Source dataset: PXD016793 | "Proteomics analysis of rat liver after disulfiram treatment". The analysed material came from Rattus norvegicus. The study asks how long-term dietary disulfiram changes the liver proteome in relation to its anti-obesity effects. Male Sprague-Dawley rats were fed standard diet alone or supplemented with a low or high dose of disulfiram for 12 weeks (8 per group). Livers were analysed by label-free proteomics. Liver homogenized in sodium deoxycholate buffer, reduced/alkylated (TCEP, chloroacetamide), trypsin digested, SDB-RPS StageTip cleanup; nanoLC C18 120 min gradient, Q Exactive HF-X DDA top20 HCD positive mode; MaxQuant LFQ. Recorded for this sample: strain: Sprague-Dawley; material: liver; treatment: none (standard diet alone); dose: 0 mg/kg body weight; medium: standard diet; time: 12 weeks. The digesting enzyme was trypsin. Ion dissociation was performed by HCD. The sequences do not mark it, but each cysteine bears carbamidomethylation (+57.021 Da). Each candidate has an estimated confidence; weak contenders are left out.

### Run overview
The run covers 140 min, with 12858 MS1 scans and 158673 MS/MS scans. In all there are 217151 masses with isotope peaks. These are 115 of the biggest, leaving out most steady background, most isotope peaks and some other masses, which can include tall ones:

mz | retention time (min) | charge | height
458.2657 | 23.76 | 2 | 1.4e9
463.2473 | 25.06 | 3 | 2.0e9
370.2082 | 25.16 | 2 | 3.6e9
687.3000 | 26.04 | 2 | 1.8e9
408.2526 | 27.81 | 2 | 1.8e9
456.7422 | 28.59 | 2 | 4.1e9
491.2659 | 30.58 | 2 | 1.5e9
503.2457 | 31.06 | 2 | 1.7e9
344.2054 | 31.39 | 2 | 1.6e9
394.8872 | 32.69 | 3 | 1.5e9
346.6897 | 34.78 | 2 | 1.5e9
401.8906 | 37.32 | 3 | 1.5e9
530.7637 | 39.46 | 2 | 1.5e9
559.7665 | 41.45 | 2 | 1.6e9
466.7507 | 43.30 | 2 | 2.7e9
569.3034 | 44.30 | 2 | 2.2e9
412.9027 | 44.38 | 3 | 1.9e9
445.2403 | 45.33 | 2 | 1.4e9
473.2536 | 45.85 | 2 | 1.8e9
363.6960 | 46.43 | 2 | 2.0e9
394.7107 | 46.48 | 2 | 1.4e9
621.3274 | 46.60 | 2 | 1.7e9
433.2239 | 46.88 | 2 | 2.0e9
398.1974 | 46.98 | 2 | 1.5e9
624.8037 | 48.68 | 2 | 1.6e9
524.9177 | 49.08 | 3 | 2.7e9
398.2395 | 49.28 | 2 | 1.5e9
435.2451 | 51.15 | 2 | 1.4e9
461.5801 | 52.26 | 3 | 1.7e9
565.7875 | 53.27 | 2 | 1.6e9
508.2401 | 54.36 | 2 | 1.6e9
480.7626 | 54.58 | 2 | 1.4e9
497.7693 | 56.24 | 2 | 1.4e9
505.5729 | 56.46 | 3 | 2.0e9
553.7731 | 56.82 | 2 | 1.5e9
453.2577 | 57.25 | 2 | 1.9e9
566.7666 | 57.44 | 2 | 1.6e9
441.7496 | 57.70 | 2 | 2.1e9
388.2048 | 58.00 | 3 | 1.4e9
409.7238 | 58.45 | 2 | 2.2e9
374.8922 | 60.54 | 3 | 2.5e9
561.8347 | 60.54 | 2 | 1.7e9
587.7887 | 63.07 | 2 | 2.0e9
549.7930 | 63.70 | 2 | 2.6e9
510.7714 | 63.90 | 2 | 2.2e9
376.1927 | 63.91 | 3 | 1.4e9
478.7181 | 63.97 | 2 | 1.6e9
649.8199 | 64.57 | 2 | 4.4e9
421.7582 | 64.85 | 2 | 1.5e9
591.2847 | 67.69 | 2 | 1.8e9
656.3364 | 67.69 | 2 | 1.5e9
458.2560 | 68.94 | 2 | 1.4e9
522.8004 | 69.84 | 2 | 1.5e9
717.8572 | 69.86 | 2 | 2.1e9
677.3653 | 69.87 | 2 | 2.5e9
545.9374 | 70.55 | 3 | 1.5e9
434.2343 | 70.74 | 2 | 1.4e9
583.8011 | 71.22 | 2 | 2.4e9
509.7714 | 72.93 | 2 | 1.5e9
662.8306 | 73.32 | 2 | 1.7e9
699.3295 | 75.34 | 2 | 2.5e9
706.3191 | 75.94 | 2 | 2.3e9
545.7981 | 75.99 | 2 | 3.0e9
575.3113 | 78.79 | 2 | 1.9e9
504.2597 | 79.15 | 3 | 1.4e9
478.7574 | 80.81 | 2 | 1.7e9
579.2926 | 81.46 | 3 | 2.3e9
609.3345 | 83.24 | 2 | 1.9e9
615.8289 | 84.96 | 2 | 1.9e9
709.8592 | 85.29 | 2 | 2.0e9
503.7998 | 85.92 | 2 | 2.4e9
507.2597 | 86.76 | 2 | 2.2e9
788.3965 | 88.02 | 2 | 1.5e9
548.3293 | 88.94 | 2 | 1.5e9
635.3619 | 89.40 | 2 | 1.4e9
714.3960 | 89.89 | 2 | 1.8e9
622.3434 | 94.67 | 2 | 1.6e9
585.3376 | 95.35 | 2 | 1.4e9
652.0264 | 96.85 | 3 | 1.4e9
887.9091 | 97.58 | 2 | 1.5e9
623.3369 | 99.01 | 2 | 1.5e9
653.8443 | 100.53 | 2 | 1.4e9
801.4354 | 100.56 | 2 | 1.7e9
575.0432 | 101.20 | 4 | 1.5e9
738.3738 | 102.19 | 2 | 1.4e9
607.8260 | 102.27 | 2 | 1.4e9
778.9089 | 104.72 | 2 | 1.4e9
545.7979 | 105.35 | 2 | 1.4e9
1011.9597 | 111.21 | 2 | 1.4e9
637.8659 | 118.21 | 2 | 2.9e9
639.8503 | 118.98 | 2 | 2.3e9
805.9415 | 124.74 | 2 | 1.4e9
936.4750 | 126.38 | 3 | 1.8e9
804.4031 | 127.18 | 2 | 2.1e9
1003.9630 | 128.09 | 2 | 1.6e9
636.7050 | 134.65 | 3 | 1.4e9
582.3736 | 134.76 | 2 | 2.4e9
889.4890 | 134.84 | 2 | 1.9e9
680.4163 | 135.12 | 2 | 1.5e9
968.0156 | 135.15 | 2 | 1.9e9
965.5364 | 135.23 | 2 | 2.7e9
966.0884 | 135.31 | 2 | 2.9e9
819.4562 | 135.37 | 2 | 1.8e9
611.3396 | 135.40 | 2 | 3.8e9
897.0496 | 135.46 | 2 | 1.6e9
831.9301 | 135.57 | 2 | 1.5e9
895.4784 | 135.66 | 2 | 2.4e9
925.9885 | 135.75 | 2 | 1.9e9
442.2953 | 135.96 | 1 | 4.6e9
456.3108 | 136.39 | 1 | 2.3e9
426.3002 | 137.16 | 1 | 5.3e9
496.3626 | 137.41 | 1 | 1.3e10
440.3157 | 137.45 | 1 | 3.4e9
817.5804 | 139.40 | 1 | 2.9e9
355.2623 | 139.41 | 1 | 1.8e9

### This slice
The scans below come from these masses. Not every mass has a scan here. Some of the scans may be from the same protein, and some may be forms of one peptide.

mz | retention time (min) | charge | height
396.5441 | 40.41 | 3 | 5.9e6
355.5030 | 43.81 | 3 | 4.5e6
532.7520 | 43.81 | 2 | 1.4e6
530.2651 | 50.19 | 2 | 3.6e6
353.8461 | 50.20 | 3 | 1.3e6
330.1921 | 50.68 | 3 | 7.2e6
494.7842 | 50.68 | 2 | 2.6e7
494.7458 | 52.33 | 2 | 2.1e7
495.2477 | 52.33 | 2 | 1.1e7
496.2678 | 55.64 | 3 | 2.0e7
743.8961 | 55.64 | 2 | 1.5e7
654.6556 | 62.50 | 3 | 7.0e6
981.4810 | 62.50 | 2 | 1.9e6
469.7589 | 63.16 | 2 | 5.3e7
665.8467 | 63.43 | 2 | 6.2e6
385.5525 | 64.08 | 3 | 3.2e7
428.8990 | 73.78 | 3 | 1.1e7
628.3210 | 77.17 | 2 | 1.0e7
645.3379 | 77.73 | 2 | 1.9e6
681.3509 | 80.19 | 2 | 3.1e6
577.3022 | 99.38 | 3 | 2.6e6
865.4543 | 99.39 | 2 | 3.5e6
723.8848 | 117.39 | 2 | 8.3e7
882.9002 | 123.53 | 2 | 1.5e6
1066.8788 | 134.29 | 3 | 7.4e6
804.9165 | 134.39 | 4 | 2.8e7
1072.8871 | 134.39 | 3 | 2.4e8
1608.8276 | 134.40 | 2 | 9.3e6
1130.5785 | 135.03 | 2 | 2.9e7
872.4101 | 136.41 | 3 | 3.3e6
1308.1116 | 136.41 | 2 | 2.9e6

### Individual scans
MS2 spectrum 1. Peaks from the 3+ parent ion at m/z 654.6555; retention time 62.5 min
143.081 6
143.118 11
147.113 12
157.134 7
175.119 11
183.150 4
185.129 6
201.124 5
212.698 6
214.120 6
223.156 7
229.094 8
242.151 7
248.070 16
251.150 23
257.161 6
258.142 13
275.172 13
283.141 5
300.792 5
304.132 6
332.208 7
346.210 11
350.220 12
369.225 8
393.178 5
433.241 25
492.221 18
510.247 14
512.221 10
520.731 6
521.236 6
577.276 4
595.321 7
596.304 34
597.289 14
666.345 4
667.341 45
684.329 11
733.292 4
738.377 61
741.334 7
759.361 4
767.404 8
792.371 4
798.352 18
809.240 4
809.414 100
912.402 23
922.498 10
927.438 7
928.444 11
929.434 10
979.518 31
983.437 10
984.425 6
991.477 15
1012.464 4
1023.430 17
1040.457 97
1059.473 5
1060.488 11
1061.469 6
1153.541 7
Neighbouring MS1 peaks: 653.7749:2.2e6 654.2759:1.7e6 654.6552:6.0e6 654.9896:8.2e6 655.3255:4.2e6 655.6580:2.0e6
Matched peaks: 143.081 [internal AA] | 147.113 [y1] | 157.134 [internal IA-CO] | 185.129 [internal IA] | 214.120 [internal AAA] | 223.156 [a2] | 229.094 [internal GGN] | 242.151 [internal AGI] | 248.070 [internal CS] | 251.150 [b2] | 257.161 [y2-H2O] | 258.142 [y2-NH3] | 275.172 [y2] | 332.208 [b3-H2O] | 346.210 [y3] | 350.220 [b3] | 393.178 [internal AAYS] | 433.241 [y4] | 492.221 [b10^2+] | 510.247 [b4] | 512.221 [b11-NH3^2+] | 520.731 [b11^2+] | 521.236 [b11^2+ isotope] | 577.276 [b12^2+] | 596.304 [y5] | 667.341 [y6] | 738.377 [y7] | 741.334 [b7] | 798.352 [b8] | 809.414 [y8] | 912.402 [b9] | 922.498 [y9] | 979.518 [y10] | 983.437 [b10] | 1012.464 [a11] | 1023.430 [b11-NH3] | 1040.457 [b11] | 1153.541 [b12]
Likeliest peptide: HLVCSSGGNAGIAAAYSAQK
Probability correct: 99%
Protein: Serine dehydratase-like (Sdsl, A0A6N3IN21)

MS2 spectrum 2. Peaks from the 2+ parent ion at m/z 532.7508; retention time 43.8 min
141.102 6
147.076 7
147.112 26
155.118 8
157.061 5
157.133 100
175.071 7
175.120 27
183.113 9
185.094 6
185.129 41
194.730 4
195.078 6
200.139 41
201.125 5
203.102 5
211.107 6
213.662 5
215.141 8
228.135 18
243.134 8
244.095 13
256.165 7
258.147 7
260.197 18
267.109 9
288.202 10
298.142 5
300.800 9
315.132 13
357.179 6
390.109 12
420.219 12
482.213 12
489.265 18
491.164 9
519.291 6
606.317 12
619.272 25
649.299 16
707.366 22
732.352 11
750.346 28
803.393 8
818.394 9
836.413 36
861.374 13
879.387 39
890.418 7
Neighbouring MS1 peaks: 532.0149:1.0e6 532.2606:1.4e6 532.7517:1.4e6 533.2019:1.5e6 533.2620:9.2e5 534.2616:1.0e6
Matched peaks: 147.076 [a2] | 157.061 [b2-H2O] | 175.071 [b2] | 175.120 [y1] | 244.095 [b3-H2O] | 315.132 [b4-H2O] | 482.213 [y3] | 619.272 [y4] | 732.352 [y5] | 803.393 [y6] | 890.418 [y7]
Likeliest peptide: SSSALHFCR
Probability correct: 99%
Protein: Metabolism of cobalamin associated B (Mmab, A0ABK0L5G5)

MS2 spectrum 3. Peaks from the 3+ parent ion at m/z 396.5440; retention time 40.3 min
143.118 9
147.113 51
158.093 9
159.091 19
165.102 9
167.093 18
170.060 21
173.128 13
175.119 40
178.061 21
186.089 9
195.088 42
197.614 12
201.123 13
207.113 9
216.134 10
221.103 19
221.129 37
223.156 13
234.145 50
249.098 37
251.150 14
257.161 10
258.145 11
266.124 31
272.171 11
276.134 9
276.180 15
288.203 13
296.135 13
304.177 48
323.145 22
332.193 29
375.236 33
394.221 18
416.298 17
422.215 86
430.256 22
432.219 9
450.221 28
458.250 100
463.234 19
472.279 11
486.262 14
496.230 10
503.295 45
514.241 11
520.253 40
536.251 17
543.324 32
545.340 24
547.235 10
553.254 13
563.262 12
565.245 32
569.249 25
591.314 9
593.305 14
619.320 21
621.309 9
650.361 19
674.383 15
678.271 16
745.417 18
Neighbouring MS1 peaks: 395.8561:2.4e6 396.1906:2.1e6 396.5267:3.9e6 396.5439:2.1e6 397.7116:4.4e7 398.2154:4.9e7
Matched peaks: 147.113 [y1] | 167.093 [a2] | 195.088 [b2] | 296.135 [b3] | 416.298 [y3] | 496.230 [b5-H2O] | 514.241 [b5] | 545.340 [y4] | 674.383 [y5] | 745.417 [y6]
Likeliest peptide: GHTFAEELRK
Probability correct: 99%
Protein: Metabolism of cobalamin associated B (Mmab, A0ABK0L5G5)

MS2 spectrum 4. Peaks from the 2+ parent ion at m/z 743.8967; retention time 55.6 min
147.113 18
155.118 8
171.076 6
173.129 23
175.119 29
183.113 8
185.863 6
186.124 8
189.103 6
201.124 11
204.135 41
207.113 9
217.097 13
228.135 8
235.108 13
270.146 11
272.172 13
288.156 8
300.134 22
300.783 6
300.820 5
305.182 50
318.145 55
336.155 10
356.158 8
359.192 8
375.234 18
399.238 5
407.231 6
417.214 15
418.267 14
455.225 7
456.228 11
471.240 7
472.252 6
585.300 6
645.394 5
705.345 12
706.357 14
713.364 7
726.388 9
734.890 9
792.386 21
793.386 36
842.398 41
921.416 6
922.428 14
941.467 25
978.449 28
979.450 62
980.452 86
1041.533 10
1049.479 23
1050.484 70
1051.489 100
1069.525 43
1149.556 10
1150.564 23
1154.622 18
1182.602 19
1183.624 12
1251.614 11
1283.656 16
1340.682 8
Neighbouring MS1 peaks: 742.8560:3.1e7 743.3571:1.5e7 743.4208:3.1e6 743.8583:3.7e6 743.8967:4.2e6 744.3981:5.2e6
Matched peaks: 147.113 [y1] | 186.124 [y2-H2O] | 204.135 [y2] | 288.156 [y3-NH3] | 305.182 [y3] | 399.238 [b3] | 418.267 [y4] | 471.240 [b9^2+] | 585.300 [b5] | 645.394 [y6] | 713.364 [b7] | 734.890 [precursor-H2O^2+] | 842.398 [b8] | 941.467 [b9] | 1041.533 [a10] | 1069.525 [b10] | 1154.622 [a11] | 1182.602 [b11] | 1283.656 [b12] | 1340.682 [b13]
Likeliest peptide: RLEGEGAEVQLTGK
Probability correct: 99%
Protein: Serine dehydratase-like (Sdsl, A0A6N3IN21)
Likely also present: FSTVAGESGSADTVR/2 at m/z 742.36, with 175.119 [y1] | 235.108 [b2] | 336.155 [b3] | 375.234 [y3] | 792.386 [y8] | 978.449 [y10]

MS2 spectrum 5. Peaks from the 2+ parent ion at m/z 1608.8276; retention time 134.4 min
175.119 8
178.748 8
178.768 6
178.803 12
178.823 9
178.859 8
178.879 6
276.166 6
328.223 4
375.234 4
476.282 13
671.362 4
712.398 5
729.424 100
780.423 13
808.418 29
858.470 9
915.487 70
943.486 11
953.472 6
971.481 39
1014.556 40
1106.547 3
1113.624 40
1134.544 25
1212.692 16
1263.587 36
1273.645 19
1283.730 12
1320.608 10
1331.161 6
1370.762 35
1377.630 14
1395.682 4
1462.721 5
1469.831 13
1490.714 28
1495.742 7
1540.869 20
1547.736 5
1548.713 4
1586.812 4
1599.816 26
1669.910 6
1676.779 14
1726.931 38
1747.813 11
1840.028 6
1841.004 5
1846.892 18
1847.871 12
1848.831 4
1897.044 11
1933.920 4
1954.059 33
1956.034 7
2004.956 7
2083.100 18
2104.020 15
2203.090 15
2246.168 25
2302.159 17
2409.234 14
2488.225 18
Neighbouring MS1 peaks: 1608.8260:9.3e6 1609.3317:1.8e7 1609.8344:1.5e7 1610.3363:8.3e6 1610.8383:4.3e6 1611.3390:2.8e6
Matched peaks: 175.119 [y1] | 276.166 [y2] | 328.223 [b3] | 375.234 [y3] | 476.282 [y4] | 671.362 [b6] | 712.398 [y7-NH3] | 729.424 [y7] | 780.423 [a7] | 808.418 [b7] | 858.470 [y8] | 915.487 [y9] | 943.486 [a8] | 953.472 [b8-H2O] | 971.481 [b8] | 1014.556 [y10] | 1106.547 [a9] | 1113.624 [y11] | 1134.544 [b9] | 1212.692 [y12] | 1263.587 [b10] | 1273.645 [y25^2+] | 1283.730 [y13] | 1320.608 [b11] | 1331.161 [y26^2+] | 1370.762 [y14] | 1377.630 [b12] | 1395.682 [y27^2+] | 1462.721 [a13] | 1469.831 [y15] | 1490.714 [b13] | 1495.742 [y29^2+] | 1540.869 [y16] | 1547.736 [b14] | 1599.816 [precursor-H2O^2+] | 1669.910 [y17] | 1676.779 [b15] | 1726.931 [y18] | 1747.813 [b16] | 1840.028 [y19] | 1846.892 [b17] | 1897.044 [y20] | 1933.920 [b18] | 1954.059 [y21] | 2004.956 [b19] | 2083.100 [y22] | 2104.020 [b20] | 2203.090 [b21] | 2246.168 [y23] | 2302.159 [b22] | 2409.234 [y24] | 2488.225 [b24]
Likeliest peptide: ILTVEDHYYEGGIGEAVSAVVVGEPGVTVTR
Probability correct: 99%
Protein: Transketolase (Tkt, P50137)

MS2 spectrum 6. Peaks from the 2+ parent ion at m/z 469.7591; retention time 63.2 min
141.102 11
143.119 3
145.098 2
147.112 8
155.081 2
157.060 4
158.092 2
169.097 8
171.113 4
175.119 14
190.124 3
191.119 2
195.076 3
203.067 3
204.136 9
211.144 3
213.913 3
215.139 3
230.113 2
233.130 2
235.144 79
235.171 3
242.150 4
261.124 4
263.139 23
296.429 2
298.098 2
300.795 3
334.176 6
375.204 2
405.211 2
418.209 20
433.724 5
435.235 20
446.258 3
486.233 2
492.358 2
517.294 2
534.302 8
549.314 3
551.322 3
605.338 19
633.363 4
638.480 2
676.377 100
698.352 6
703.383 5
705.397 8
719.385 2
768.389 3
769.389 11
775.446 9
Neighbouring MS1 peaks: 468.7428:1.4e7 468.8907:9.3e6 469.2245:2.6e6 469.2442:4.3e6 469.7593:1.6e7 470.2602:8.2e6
Matched peaks: 143.119 [internal VA-CO] | 158.092 [y1-NH3] | 171.113 [internal VA] | 175.119 [y1] | 233.130 [internal PY-CO] | 235.144 [a2] | 242.150 [internal VAA] | 261.124 [internal PY] | 263.139 [b2] | 334.176 [b3] | 405.211 [b4] | 418.209 [y3-NH3] | 435.235 [y3] | 534.302 [y4] | 605.338 [y5] | 676.377 [y6] | 775.446 [y7]
Likeliest peptide: YVAAVPYR
Probability correct: 99%
Protein: 7-dehydrocholesterol reductase (Dhcr7, Q9Z2Z8)

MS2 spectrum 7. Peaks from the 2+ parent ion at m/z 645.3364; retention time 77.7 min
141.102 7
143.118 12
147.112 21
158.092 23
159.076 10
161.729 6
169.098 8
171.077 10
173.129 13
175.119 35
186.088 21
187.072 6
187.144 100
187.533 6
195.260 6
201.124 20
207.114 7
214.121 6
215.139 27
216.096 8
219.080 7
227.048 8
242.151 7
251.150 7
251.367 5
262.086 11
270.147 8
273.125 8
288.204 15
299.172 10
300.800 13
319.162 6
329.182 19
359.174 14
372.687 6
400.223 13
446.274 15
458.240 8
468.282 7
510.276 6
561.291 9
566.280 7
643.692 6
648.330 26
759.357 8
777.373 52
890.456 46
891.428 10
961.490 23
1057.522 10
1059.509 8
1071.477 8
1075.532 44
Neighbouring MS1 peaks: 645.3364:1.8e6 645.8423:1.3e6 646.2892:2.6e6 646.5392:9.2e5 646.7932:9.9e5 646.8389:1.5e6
Matched peaks: 158.092 [y1-NH3] | 173.129 [internal SL-CO] | 175.119 [y1] | 186.088 [internal NA] | 187.144 [a2] | 201.124 [internal SL] | 215.139 [b2] | 299.172 [internal LNA] | 329.182 [b3] | 400.223 [b4] | 446.274 [y4] | 561.291 [y5] | 648.330 [y6] | 759.357 [y7-H2O] | 777.373 [y7] | 890.456 [y8] | 961.490 [y9] | 1057.522 [y10-H2O] | 1075.532 [y10]
Likeliest peptide: TLNALESDSLAR
Probability correct: 99%
Protein: AP2-associated protein kinase 1 (Aak1, A0A8I6A6D5)

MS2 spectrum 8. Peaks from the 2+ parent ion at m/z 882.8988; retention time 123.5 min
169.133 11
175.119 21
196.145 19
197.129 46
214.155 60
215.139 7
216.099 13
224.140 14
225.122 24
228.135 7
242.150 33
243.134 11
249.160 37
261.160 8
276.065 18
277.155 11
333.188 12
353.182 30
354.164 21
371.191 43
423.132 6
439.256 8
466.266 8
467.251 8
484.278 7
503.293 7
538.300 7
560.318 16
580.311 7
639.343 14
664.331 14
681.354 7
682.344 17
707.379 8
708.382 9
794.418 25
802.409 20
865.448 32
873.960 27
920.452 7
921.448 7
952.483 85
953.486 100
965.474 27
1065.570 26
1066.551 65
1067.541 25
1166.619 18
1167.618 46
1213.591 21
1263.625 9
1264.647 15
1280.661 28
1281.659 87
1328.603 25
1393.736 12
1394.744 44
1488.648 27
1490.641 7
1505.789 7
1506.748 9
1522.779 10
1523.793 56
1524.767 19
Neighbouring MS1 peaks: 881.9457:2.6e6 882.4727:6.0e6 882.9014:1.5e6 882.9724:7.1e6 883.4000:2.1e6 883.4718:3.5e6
Matched peaks: 175.119 [y1] | 249.160 [a2] | 277.155 [b2] | 538.300 [y4] | 639.343 [y5] | 802.409 [y6] | 965.474 [y7] | 1213.591 [y9] | 1488.648 [y11]
Likeliest peptide: YLCDFTYYTSLYR
Probability correct: 90%
Protein: Pyroglutamyl-peptidase 1 (Pgpep1, Q76IC5)
Likely also present: QIEINTISASFGGLASR/2 at m/z 882.47, with 242.150 [b2] | 333.188 [y3] | 371.191 [b3] | 484.278 [b4] | 503.293 [y5] | 560.318 [y6] | 707.379 [y7] | 794.418 [y8] | 865.448 [y9] | 952.483 [y10] | 1065.570 [y11] | 1166.619 [y12] | 1280.661 [y13] | 1393.736 [y14] | 1522.779 [y15]

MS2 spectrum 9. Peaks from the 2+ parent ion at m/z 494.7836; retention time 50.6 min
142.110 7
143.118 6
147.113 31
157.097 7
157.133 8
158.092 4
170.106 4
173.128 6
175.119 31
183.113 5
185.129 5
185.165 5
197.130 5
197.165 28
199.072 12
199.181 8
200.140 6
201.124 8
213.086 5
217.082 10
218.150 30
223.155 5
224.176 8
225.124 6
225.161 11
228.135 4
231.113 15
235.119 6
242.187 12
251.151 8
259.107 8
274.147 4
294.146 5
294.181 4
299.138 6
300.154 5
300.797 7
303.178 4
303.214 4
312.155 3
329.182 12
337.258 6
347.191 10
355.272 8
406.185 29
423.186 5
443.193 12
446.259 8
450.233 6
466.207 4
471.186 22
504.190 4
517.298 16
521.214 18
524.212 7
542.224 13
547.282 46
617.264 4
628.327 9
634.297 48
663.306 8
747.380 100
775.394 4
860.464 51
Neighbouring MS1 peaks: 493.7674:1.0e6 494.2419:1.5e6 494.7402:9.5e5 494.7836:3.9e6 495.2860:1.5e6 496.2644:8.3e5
Matched peaks: 158.092 [y1-NH3] | 175.119 [y1] | 224.176 [b2-H2O] | 225.161 [b2-NH3] | 242.187 [b2] | 337.258 [b3-H2O] | 355.272 [b3] | 406.185 [y3] | 504.190 [y4-NH3] | 521.214 [y4] | 617.264 [y5-NH3] | 634.297 [y5] | 747.380 [y6] | 860.464 [y7]
Likeliest peptide: KLILDCAR
Probability correct: 99%
Protein: Transketolase (Tkt, P50137)

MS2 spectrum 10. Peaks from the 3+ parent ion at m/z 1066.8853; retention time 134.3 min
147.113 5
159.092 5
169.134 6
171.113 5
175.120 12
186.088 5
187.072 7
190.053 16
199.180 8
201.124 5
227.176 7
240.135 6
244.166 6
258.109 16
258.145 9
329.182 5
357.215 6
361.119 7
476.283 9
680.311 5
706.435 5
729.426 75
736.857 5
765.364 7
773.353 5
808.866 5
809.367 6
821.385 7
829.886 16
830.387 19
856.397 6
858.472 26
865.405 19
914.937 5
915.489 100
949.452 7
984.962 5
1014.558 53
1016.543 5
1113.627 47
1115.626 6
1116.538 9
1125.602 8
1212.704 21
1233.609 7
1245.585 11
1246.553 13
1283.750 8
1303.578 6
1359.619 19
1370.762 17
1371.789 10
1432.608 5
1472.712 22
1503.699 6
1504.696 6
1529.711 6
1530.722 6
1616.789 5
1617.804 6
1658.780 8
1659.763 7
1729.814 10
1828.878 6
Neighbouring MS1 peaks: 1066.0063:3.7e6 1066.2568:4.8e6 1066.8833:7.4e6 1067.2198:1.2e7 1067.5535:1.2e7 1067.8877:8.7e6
Matched peaks: 171.113 [internal GI] | 175.120 [y1] | 187.072 [internal EG] | 199.180 [a2] | 201.124 [internal TV] | 227.176 [b2] | 240.135 [internal AVS-H2O] | 258.109 [internal GEA] | 258.145 [internal AVS] | 329.182 [internal AVSA] | 357.215 [internal VSAV] | 476.283 [y4] | 680.311 [b12^2+] | 729.426 [y7] | 736.857 [b13^2+] | 765.364 [b14^2+] | 829.886 [b15^2+] | 830.387 [b15^2+ isotope] | 856.397 [b16-H2O^2+] | 858.472 [y8] | 865.405 [b16^2+] | 914.937 [b17^2+] | 915.489 [y9] | 949.452 [b18-H2O^2+] | 984.962 [b19-H2O^2+] | 1014.558 [y10] | 1113.627 [y11] | 1116.538 [b9] | 1212.704 [y12] | 1245.585 [b10] | 1283.750 [y13] | 1359.619 [b12] | 1370.762 [y14] | 1472.712 [b13] | 1529.711 [b14] | 1530.722 [b14 isotope] | 1658.780 [b15] | 1729.814 [b16] | 1828.878 [b17]
Likeliest peptide: ILTVED(-h2o)HYYEGGIGEAVSAVVVGEPGVTVTR
Probability correct: 45%
Alternatives: ILT(-h2o)VEDHYYEGGIGEAVSAVVVGEPGVTVTR 25%; ILTVE(-h2o)DHYYEGGIGEAVSAVVVGEPGVTVTR 10%
Protein: Transketolase (Tkt, P50137)

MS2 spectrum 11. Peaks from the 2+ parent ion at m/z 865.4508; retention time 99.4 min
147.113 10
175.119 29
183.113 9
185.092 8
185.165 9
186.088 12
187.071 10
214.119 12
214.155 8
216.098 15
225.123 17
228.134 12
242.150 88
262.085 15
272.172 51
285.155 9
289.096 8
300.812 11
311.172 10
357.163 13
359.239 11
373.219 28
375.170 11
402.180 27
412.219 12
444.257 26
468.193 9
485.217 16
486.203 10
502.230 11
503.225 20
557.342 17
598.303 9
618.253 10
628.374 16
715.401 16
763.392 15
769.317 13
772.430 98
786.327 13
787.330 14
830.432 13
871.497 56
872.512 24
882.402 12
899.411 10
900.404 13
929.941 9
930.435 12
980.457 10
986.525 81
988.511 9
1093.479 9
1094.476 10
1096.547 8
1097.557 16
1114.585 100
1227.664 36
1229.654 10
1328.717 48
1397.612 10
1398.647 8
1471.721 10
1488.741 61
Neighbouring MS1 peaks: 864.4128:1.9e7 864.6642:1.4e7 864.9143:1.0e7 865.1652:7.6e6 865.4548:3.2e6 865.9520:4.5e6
Matched peaks: 175.119 [y1] | 214.155 [a2] | 216.098 [internal GSA] | 225.123 [b2-NH3] | 242.150 [b2] | 262.085 [internal CT] | 272.172 [y2] | 289.096 [internal QC] | 373.219 [y3] | 375.170 [internal CTL] | 402.180 [b3] | 444.257 [y4] | 485.217 [b4-H2O] | 486.203 [b4-NH3] | 503.225 [b4] | 557.342 [y5] | 598.303 [b5-H2O] | 628.374 [y6] | 715.401 [y7] | 772.430 [y8] | 871.497 [y9] | 986.525 [y10] | 1097.557 [y11-NH3] | 1114.585 [y11] | 1227.664 [y12] | 1328.717 [y13] | 1471.721 [y14-NH3] | 1488.741 [y14]
Likeliest peptide: IQCTLQDVGSALATPR
Probability correct: 99%
Protein: Metabolism of cobalamin associated B (Mmab, A0ABK0L5G5)

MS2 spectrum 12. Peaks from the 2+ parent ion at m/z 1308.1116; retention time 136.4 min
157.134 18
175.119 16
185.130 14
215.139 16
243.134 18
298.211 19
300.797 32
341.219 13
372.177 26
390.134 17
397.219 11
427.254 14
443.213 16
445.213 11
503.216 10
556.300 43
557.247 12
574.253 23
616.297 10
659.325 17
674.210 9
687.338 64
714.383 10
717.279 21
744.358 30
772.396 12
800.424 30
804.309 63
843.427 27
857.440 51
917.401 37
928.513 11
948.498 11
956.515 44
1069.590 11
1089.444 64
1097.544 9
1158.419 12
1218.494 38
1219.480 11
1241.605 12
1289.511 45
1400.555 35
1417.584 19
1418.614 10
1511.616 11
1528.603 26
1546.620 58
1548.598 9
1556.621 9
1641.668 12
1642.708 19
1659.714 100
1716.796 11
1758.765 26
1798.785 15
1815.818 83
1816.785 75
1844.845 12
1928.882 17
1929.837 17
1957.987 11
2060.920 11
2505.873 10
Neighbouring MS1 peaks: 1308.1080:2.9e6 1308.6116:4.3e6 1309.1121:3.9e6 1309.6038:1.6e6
Matched peaks: 157.134 [a2] | 185.130 [b2] | 243.134 [y2-NH3] | 298.211 [b3] | 372.177 [internal IEE] | 390.134 [internal EEM] | 397.219 [y3] | 427.254 [b4] | 503.216 [internal IEEM] | 556.300 [b5] | 557.247 [y4] | 687.338 [b6] | 717.279 [y5] | 800.424 [b7] | 804.309 [y6] | 857.440 [b8] | 917.401 [y7] | 928.513 [a9] | 956.515 [b9] | 1069.590 [b10] | 1089.444 [y9] | 1218.494 [y10] | 1289.511 [y11] | 1400.555 [y12-NH3] | 1417.584 [y12] | 1528.603 [y13-H2O] | 1546.620 [y13] | 1641.668 [y14-H2O] | 1642.708 [y14-NH3] | 1659.714 [y14] | 1758.765 [y15] | 1798.785 [y16-NH3] | 1815.818 [y16] | 1928.882 [y17]
Likeliest peptide: AIIEEMLGVLEQAEGDISCCHQL
Probability correct: 99%
Protein: Pyroglutamyl-peptidase 1 (Pgpep1, Q76IC5)

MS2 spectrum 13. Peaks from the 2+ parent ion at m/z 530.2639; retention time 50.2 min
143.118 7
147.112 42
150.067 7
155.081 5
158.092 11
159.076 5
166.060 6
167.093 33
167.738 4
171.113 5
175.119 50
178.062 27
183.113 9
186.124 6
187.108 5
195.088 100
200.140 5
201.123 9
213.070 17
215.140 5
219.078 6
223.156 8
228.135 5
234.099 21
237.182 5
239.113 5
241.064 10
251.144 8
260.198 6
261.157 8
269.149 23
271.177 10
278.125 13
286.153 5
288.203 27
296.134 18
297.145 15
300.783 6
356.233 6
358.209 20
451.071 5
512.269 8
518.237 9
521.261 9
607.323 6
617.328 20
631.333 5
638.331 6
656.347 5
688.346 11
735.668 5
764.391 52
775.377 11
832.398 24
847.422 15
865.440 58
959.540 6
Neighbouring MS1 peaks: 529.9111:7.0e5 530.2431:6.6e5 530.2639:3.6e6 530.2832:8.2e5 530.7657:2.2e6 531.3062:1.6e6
Relative to scan 3, this peptide measures about 128.10 Da lighter. The peaks in common include that scan's b2 and b3. Moved by the same mass: that scan's y3 to 288.203 (y2 here), y6 to 617.328 (y5 here).
Matched peaks: 158.092 [y1-NH3] | 167.093 [a2] | 175.119 [y1] | 195.088 [b2] | 239.113 [internal HT] | 271.177 [y2-NH3] | 278.125 [b3-H2O] | 288.203 [y2] | 296.134 [b3] | 521.261 [precursor-H2O^2+] | 617.328 [y5] | 764.391 [y6] | 847.422 [y7-H2O] | 865.440 [y7]
Likeliest peptide: GHTFAEELR
Probability correct: 99%
Protein: Metabolism of cobalamin associated B (Mmab, A0ABK0L5G5)

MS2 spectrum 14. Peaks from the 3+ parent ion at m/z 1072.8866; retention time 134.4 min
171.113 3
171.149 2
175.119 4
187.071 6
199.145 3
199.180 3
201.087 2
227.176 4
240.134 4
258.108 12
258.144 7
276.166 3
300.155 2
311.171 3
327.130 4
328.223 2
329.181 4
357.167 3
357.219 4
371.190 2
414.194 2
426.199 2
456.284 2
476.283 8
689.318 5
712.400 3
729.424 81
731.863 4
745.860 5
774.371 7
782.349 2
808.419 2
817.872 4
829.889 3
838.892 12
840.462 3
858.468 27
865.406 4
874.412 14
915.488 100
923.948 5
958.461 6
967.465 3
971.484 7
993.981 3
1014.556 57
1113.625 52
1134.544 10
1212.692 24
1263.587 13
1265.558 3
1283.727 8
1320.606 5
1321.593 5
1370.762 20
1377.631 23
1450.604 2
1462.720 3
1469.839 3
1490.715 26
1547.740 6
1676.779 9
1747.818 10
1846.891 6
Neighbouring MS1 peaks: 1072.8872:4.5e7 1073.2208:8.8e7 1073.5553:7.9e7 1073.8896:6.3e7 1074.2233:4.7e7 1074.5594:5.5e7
The same neutral mass as scan 5, in a different charge state and at about the same time. Shared peaks include scan 5's y8, y9, y10, y11, y12, y13, y14 and y15.
Matched peaks: 171.113 [internal GI] | 171.149 [internal VV-CO] | 175.119 [y1] | 187.071 [internal EG] | 199.145 [internal VV] | 199.180 [a2] | 201.087 [internal EA] | 227.176 [b2] | 240.134 [internal AVS-H2O] | 258.108 [internal GEA] | 258.144 [internal AVS] | 276.166 [y2] | 300.155 [internal IGE] | 328.223 [b3] | 329.181 [internal AVSA] | 371.190 [internal IGEA] | 476.283 [y4] | 689.318 [b12^2+] | 712.400 [y7-NH3] | 729.424 [y7] | 745.860 [b13^2+] | 774.371 [b14^2+] | 808.419 [b7] | 829.889 [b15-H2O^2+] | 838.892 [b15^2+] | 840.462 [y8-H2O] | 858.468 [y8] | 865.406 [b16-H2O^2+] | 874.412 [b16^2+] | 915.488 [y9] | 923.948 [b17^2+] | 958.461 [b18-H2O^2+] | 967.465 [b18^2+] | 971.484 [b8] | 993.981 [b19-H2O^2+] | 1014.556 [y10] | 1113.625 [y11] | 1134.544 [b9] | 1212.692 [y12] | 1263.587 [b10] | 1283.727 [y13] | 1320.606 [b11] | 1370.762 [y14] | 1377.631 [b12] | 1462.720 [a13] | 1469.839 [y15] | 1490.715 [b13] | 1547.740 [b14] | 1676.779 [b15] | 1747.818 [b16] | 1846.891 [b17]
Likeliest peptide: ILTVEDHYYEGGIGEAVSAVVVGEPGVTVTR
Probability correct: 99%
Protein: Transketolase (Tkt, P50137)

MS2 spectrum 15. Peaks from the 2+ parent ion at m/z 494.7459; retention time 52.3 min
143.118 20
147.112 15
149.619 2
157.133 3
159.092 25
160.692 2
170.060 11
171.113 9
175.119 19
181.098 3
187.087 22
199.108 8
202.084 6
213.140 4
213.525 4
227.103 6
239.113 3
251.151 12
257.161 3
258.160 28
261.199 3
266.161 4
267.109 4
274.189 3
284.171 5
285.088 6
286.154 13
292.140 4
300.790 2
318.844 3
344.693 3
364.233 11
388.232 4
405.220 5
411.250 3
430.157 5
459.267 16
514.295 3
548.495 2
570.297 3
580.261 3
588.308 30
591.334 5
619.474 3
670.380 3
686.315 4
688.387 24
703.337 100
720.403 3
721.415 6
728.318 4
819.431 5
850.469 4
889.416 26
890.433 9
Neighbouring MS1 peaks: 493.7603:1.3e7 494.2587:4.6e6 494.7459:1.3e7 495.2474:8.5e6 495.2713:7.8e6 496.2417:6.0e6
Matched peaks: 159.092 [imm W] | 175.119 [y1] | 257.161 [y2-NH3] | 258.160 [a2] | 274.189 [y2] | 286.154 [b2] | 388.232 [y3] | 430.157 [internal DEAN] | 459.267 [y4] | 570.297 [y5-H2O] | 588.308 [y5] | 686.315 [y6-NH3] | 703.337 [y6] | 889.416 [y7]
Likeliest peptide: VWDEANVR
Probability correct: 99%
Protein: Serine dehydratase-like (Sdsl, A0A6N3IN21)

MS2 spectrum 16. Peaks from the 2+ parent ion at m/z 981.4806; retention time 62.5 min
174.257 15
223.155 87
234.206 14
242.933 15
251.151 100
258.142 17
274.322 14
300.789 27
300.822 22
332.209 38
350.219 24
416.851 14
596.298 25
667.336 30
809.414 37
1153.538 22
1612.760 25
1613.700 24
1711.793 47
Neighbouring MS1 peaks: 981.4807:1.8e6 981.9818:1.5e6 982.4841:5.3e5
Same neutral mass as scan 1, at another charge and at about the same time. The peaks in common include that scan's b2, b3, b12, y5, y6 and y8.
Matched peaks: 223.155 [a2] | 251.151 [b2] | 258.142 [y2-NH3] | 332.209 [b3-H2O] | 350.219 [b3] | 596.298 [y5] | 667.336 [y6] | 809.414 [y8] | 1153.538 [b12] | 1612.760 [y17] | 1711.793 [y18]
Likeliest peptide: HLVCSSGGNAGIAAAYSAQK
Probability correct: 90%
Protein: Serine dehydratase-like (Sdsl, A0A6N3IN21)

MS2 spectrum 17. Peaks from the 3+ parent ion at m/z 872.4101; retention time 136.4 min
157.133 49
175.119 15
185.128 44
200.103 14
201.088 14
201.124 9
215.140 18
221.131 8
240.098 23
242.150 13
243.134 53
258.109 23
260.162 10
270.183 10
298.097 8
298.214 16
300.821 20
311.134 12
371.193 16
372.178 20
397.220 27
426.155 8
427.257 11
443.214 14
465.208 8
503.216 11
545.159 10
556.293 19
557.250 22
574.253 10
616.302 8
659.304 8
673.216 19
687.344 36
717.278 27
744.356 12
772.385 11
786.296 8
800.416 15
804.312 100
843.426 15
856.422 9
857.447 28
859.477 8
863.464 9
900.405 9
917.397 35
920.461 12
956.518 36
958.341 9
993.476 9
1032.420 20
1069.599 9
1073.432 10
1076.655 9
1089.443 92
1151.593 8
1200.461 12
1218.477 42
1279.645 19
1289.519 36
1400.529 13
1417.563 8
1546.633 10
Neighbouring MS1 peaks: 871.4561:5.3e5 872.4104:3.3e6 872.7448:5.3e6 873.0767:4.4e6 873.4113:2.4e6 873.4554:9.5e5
The same neutral mass as scan 12, at another charge and at about the same time. Recurring here: scan 12's y5, y6, y7, y9, y10, y11, y12 and y13.
Matched peaks: 157.133 [a2] | 185.128 [b2] | 200.103 [internal QA] | 201.088 [internal AE] | 201.124 [internal IS] | 240.098 [internal EQ-H2O] | 242.150 [y2-H2O] | 243.134 [y2-NH3] | 258.109 [internal EQ] | 260.162 [y2] | 270.183 [internal LGV] | 298.097 [internal CH] | 298.214 [b3] | 371.193 [internal LEQ] | 372.178 [internal IEE] | 397.220 [y3] | 426.155 [internal CHQ] | 427.257 [b4] | 503.216 [internal IEEM] | 545.159 [internal SCCH] | 556.293 [b5] | 557.250 [y4] | 687.344 [b6] | 717.278 [y5] | 786.296 [y6-H2O] | 800.416 [b7] | 804.312 [y6] | 857.447 [b8] | 917.397 [y7] | 956.518 [b9] | 1032.420 [y8] | 1069.599 [b10] | 1089.443 [y9] | 1200.461 [y10-H2O] | 1218.477 [y10] | 1289.519 [y11] | 1400.529 [y12-NH3] | 1417.563 [y12] | 1546.633 [y13]
Likeliest peptide: AIIEEMLGVLEQAEGDISCCHQL
Probability correct: 99%
Protein: Pyroglutamyl-peptidase 1 (Pgpep1, Q76IC5)

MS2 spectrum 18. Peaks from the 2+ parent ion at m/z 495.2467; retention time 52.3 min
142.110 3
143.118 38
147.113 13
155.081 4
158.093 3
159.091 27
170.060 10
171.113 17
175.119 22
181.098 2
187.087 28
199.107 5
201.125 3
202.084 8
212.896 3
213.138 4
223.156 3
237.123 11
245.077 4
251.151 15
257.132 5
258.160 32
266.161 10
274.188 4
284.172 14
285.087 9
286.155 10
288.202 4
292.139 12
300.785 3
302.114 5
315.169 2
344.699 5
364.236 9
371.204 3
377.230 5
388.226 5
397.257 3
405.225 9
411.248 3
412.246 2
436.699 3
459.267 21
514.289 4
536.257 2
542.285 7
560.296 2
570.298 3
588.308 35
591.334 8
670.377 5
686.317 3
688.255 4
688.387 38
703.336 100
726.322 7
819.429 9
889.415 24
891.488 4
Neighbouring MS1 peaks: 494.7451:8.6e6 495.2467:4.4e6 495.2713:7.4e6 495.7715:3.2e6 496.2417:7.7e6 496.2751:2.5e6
Matched peaks: 158.093 [y1-NH3] | 159.091 [imm W] | 175.119 [y1] | 245.077 [internal DE] | 258.160 [a2] | 274.188 [y2] | 286.155 [b2] | 302.114 [internal WD] | 371.204 [y3-NH3] | 388.226 [y3] | 436.699 [y7-NH3^2+] | 459.267 [y4] | 570.298 [y5-H2O] | 588.308 [y5] | 686.317 [y6-NH3] | 703.336 [y6] | 889.415 [y7]
Likeliest peptide: VWDEANVR at M+1
Probability correct: 99%
Protein: Serine dehydratase-like (Sdsl, A0A6N3IN21)

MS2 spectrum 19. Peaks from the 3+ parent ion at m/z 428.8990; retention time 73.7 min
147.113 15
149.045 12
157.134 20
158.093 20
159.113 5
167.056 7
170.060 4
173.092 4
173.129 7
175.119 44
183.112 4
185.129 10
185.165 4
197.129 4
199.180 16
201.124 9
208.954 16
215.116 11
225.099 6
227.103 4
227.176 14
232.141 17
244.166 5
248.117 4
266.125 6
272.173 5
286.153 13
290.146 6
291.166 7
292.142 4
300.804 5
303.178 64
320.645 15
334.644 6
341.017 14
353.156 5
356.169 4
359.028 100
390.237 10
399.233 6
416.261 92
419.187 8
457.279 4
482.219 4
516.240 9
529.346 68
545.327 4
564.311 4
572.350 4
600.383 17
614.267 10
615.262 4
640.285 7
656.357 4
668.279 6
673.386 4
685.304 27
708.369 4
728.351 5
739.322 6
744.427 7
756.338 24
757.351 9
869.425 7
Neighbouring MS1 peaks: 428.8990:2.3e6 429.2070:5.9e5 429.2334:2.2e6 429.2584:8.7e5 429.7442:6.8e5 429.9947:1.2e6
Matched peaks: 157.134 [internal AL-CO] | 158.093 [y1-NH3] | 175.119 [y1] | 185.129 [internal AL] | 199.180 [internal LL-CO] | 215.116 [y2-NH3] | 225.099 [internal HS] | 227.176 [internal LL] | 232.141 [y2] | 248.117 [b3-H2O] | 266.125 [b3] | 286.153 [y3-NH3] | 303.178 [y3] | 334.644 [b7-NH3^2+] | 353.156 [b4] | 399.233 [y4-NH3] | 416.261 [y4] | 482.219 [b5-H2O] | 529.346 [y5] | 600.383 [y6] | 614.267 [b6] | 668.279 [b7-NH3] | 685.304 [b7] | 728.351 [a8] | 739.322 [b8-NH3] | 756.338 [b8] | 869.425 [b9]
Likeliest peptide: GAHSFNAALLAGR
Probability correct: 99%
Protein: Serine dehydratase-like (Sdsl, A0A6N3IN21)

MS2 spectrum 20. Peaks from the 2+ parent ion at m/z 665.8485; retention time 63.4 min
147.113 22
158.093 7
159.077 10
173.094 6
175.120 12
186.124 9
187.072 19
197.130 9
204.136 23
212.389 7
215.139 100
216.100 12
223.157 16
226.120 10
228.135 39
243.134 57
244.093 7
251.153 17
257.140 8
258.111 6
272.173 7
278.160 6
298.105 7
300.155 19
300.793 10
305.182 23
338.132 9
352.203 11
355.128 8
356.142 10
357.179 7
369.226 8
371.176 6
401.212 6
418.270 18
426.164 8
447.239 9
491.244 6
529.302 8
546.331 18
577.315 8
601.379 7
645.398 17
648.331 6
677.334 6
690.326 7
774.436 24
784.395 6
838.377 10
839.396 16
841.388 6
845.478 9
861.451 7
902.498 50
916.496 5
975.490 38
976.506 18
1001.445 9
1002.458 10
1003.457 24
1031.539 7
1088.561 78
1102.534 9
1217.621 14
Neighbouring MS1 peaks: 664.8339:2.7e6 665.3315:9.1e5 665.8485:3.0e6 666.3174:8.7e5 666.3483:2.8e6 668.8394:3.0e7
Compared with scan 4, this peptide measures about 156.10 Da lighter. Recurring here: scan 4's y1, y2, y3, y4 and y6. Moved by the same mass: that scan's b3 to 243.134 (b2 here).
Matched peaks: 147.113 [y1] | 159.077 [internal TG] | 186.124 [y2-H2O] | 187.072 [internal EG] | 204.136 [y2] | 215.139 [a2] | 228.135 [internal VQ] | 243.134 [b2] | 244.093 [internal GEG] | 258.111 [internal EGA] | 300.155 [b3] | 305.182 [y3] | 357.179 [internal EVQ] | 418.270 [y4] | 529.302 [y5-NH3] | 546.331 [y5] | 645.398 [y6] | 774.436 [y7] | 845.478 [y8] | 902.498 [y9] | 1031.539 [y10] | 1088.561 [y11] | 1217.621 [y12]
Likeliest peptide: LEGEGAEVQLTGK
Probability correct: 99%
Protein: Serine dehydratase-like (Sdsl, A0A6N3IN21)

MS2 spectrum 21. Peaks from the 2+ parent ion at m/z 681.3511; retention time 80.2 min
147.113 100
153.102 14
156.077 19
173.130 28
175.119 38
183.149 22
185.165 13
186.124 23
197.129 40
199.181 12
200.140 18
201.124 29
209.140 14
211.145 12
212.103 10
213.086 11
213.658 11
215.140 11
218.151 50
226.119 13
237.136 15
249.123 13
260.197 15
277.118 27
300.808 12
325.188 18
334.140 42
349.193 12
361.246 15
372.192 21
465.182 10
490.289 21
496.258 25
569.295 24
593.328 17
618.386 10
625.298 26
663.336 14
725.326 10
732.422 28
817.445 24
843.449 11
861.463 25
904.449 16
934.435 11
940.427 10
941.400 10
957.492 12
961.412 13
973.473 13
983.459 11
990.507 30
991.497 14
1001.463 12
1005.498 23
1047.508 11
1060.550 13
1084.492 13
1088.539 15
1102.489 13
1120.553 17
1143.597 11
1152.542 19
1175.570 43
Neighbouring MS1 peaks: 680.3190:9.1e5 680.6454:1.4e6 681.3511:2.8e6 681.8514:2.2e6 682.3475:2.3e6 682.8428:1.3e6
Matched peaks: 147.113 [y1] | 197.129 [a2] | 260.197 [y2] | 361.246 [y3] | 372.192 [b3] | 490.289 [y4] | 569.295 [y9^2+] | 618.386 [y5] | 732.422 [y6] | 843.449 [y7-H2O] | 861.463 [y7] | 973.473 [y8-NH3] | 983.459 [b8-H2O] | 990.507 [y8] | 1001.463 [b8] | 1084.492 [b9-H2O] | 1102.489 [b9] | 1120.553 [y9-NH3]
Likeliest peptide: (pyro)-QIFEENKETLK
Probability correct: 99%
Protein: Transmembrane protein 208 (Tmem208, D4A266)
Likely also present: LPM(ox)GMTAENLAAK/2 at m/z 681.84, with 211.145 [b2] | 218.151 [y2] | 817.445 [y8] | 961.412 [b9] | 1005.498 [y10] | 1152.542 [y11]

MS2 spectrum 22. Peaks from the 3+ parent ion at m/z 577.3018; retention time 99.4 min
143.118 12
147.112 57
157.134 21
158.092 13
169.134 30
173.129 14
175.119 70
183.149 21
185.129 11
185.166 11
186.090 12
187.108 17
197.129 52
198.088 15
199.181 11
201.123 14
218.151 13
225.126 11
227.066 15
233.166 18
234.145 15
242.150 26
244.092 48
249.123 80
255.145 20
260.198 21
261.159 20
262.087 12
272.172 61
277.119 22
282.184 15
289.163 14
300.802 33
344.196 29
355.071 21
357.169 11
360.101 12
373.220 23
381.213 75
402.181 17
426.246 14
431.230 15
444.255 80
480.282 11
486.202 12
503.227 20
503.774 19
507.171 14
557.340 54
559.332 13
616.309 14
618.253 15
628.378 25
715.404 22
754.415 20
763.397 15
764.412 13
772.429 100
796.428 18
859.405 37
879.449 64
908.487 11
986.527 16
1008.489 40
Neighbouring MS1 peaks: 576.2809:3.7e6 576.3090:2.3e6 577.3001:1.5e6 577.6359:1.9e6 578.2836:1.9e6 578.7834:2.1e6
Same neutral mass as scan 11, in a different charge state and at about the same time. Recurring here: that scan's y2, y3, y4, y5, y6, y7, y8 and y10.
Matched peaks: 158.092 [y1-NH3] | 175.119 [y1] | 225.126 [b2-NH3] | 242.150 [b2] | 255.145 [y2-NH3] | 272.172 [y2] | 373.220 [y3] | 402.181 [b3] | 426.246 [y4-H2O] | 444.255 [y4] | 486.202 [b4-NH3] | 503.227 [b4] | 557.340 [y5] | 616.309 [b5] | 628.378 [y6] | 715.404 [y7] | 754.415 [y8-H2O] | 772.429 [y8] | 859.405 [b7] | 986.527 [y10]
Likeliest peptide: IQCTLQDVGSALATPR
Probability correct: 99%
Protein: Metabolism of cobalamin associated B (Mmab, A0ABK0L5G5)

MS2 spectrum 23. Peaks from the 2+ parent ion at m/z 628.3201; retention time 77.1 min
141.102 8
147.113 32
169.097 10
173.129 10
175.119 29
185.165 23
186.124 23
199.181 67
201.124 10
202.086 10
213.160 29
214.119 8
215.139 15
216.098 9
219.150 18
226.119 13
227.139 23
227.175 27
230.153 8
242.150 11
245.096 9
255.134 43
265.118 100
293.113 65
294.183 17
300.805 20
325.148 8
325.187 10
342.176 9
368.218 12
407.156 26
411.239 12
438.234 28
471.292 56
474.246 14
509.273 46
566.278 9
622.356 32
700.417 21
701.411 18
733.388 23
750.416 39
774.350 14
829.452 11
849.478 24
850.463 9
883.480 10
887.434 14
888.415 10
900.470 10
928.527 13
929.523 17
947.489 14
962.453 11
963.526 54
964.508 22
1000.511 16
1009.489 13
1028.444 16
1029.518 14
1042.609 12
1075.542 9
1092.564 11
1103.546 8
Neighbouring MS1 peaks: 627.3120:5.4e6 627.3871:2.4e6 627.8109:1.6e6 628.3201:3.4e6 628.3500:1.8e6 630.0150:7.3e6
Matched peaks: 147.113 [y1] | 216.098 [internal AGS] | 242.150 [internal IAG] | 265.118 [a2] | 293.113 [b2] | 294.183 [y2] | 342.176 [internal NVQ] | 407.156 [b3] | 438.234 [y4] | 509.273 [y5] | 622.356 [y6] | 733.388 [y7-NH3] | 750.416 [y7] | 849.478 [y8] | 962.453 [b9] | 963.526 [y9] | 1075.542 [y10-NH3] | 1092.564 [y10]
Likeliest peptide: YENVQIAGSFK
Probability correct: 99%
Protein: Serine dehydratase-like (Sdsl, A0A6N3IN21)

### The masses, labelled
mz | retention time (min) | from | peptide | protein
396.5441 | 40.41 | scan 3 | GHTFAEELRK | Mmab
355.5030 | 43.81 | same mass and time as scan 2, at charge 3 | SSSALHFCR | Mmab
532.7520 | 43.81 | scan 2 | SSSALHFCR | Mmab
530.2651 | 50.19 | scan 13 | GHTFAEELR | Mmab
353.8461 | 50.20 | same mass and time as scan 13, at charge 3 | GHTFAEELR | Mmab
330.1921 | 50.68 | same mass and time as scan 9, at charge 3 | KLILDCAR | Tkt
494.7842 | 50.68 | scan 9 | KLILDCAR | Tkt
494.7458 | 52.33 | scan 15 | VWDEANVR | Sdsl
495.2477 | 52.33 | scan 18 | VWDEANVR at M+1 | Sdsl
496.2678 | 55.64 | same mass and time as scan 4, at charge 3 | RLEGEGAEVQLTGK | Sdsl
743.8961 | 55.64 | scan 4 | RLEGEGAEVQLTGK | Sdsl
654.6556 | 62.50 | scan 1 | HLVCSSGGNAGIAAAYSAQK | Sdsl
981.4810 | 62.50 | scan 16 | HLVCSSGGNAGIAAAYSAQK | Sdsl
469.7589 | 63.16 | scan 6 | YVAAVPYR | Dhcr7
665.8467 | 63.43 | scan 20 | LEGEGAEVQLTGK | Sdsl
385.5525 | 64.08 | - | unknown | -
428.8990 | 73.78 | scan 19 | GAHSFNAALLAGR | Sdsl
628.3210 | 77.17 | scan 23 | YENVQIAGSFK | Sdsl
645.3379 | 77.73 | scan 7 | TLNALESDSLAR | Aak1
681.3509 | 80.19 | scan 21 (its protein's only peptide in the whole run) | (pyro)-QIFEENKETLK | Tmem208 (rests on one peptide)
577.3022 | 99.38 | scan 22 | IQCTLQDVGSALATPR | Mmab
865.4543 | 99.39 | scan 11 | IQCTLQDVGSALATPR | Mmab
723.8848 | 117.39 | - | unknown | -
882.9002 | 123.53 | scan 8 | YLCDFTYYTSLYR | Pgpep1
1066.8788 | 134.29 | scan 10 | ILTVED(-h2o)HYYEGGIGEAVSAVVVGEPGVTVTR (site uncertain) | Tkt
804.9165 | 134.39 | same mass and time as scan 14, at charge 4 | ILTVEDHYYEGGIGEAVSAVVVGEPGVTVTR | Tkt
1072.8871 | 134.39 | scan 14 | ILTVEDHYYEGGIGEAVSAVVVGEPGVTVTR | Tkt
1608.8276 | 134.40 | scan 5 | ILTVEDHYYEGGIGEAVSAVVVGEPGVTVTR | Tkt
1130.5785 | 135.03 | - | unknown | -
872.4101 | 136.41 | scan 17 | AIIEEMLGVLEQAEGDISCCHQL | Pgpep1
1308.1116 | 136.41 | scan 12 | AIIEEMLGVLEQAEGDISCCHQL | Pgpep1

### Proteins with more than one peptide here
- Scans 1, 4, 15, 16, 18, 19, 20 and 23: 6 peptides of Serine dehydratase-like (Sdsl, A0A6N3IN21). These scans cover residues 38-48, 66-85, 105-126 and 203-215 of its 329 residues.
- Scans 2, 3, 11, 13 and 22: 4 peptides of Metabolism of cobalamin associated B (Mmab, A0ABK0L5G5). These scans cover residues 101-126 and 172-180 of its 259 residues.
- Scans 5, 9, 10 and 14: 2 peptides of Transketolase (Tkt, P50137). These scans cover residues 543-550 and 556-586 of its 623 residues.
- Scans 8, 12 and 17: 2 peptides of Pyroglutamyl-peptidase 1 (Pgpep1, Q76IC5). These scans cover residues 147-159 and 187-209 of its 209 residues.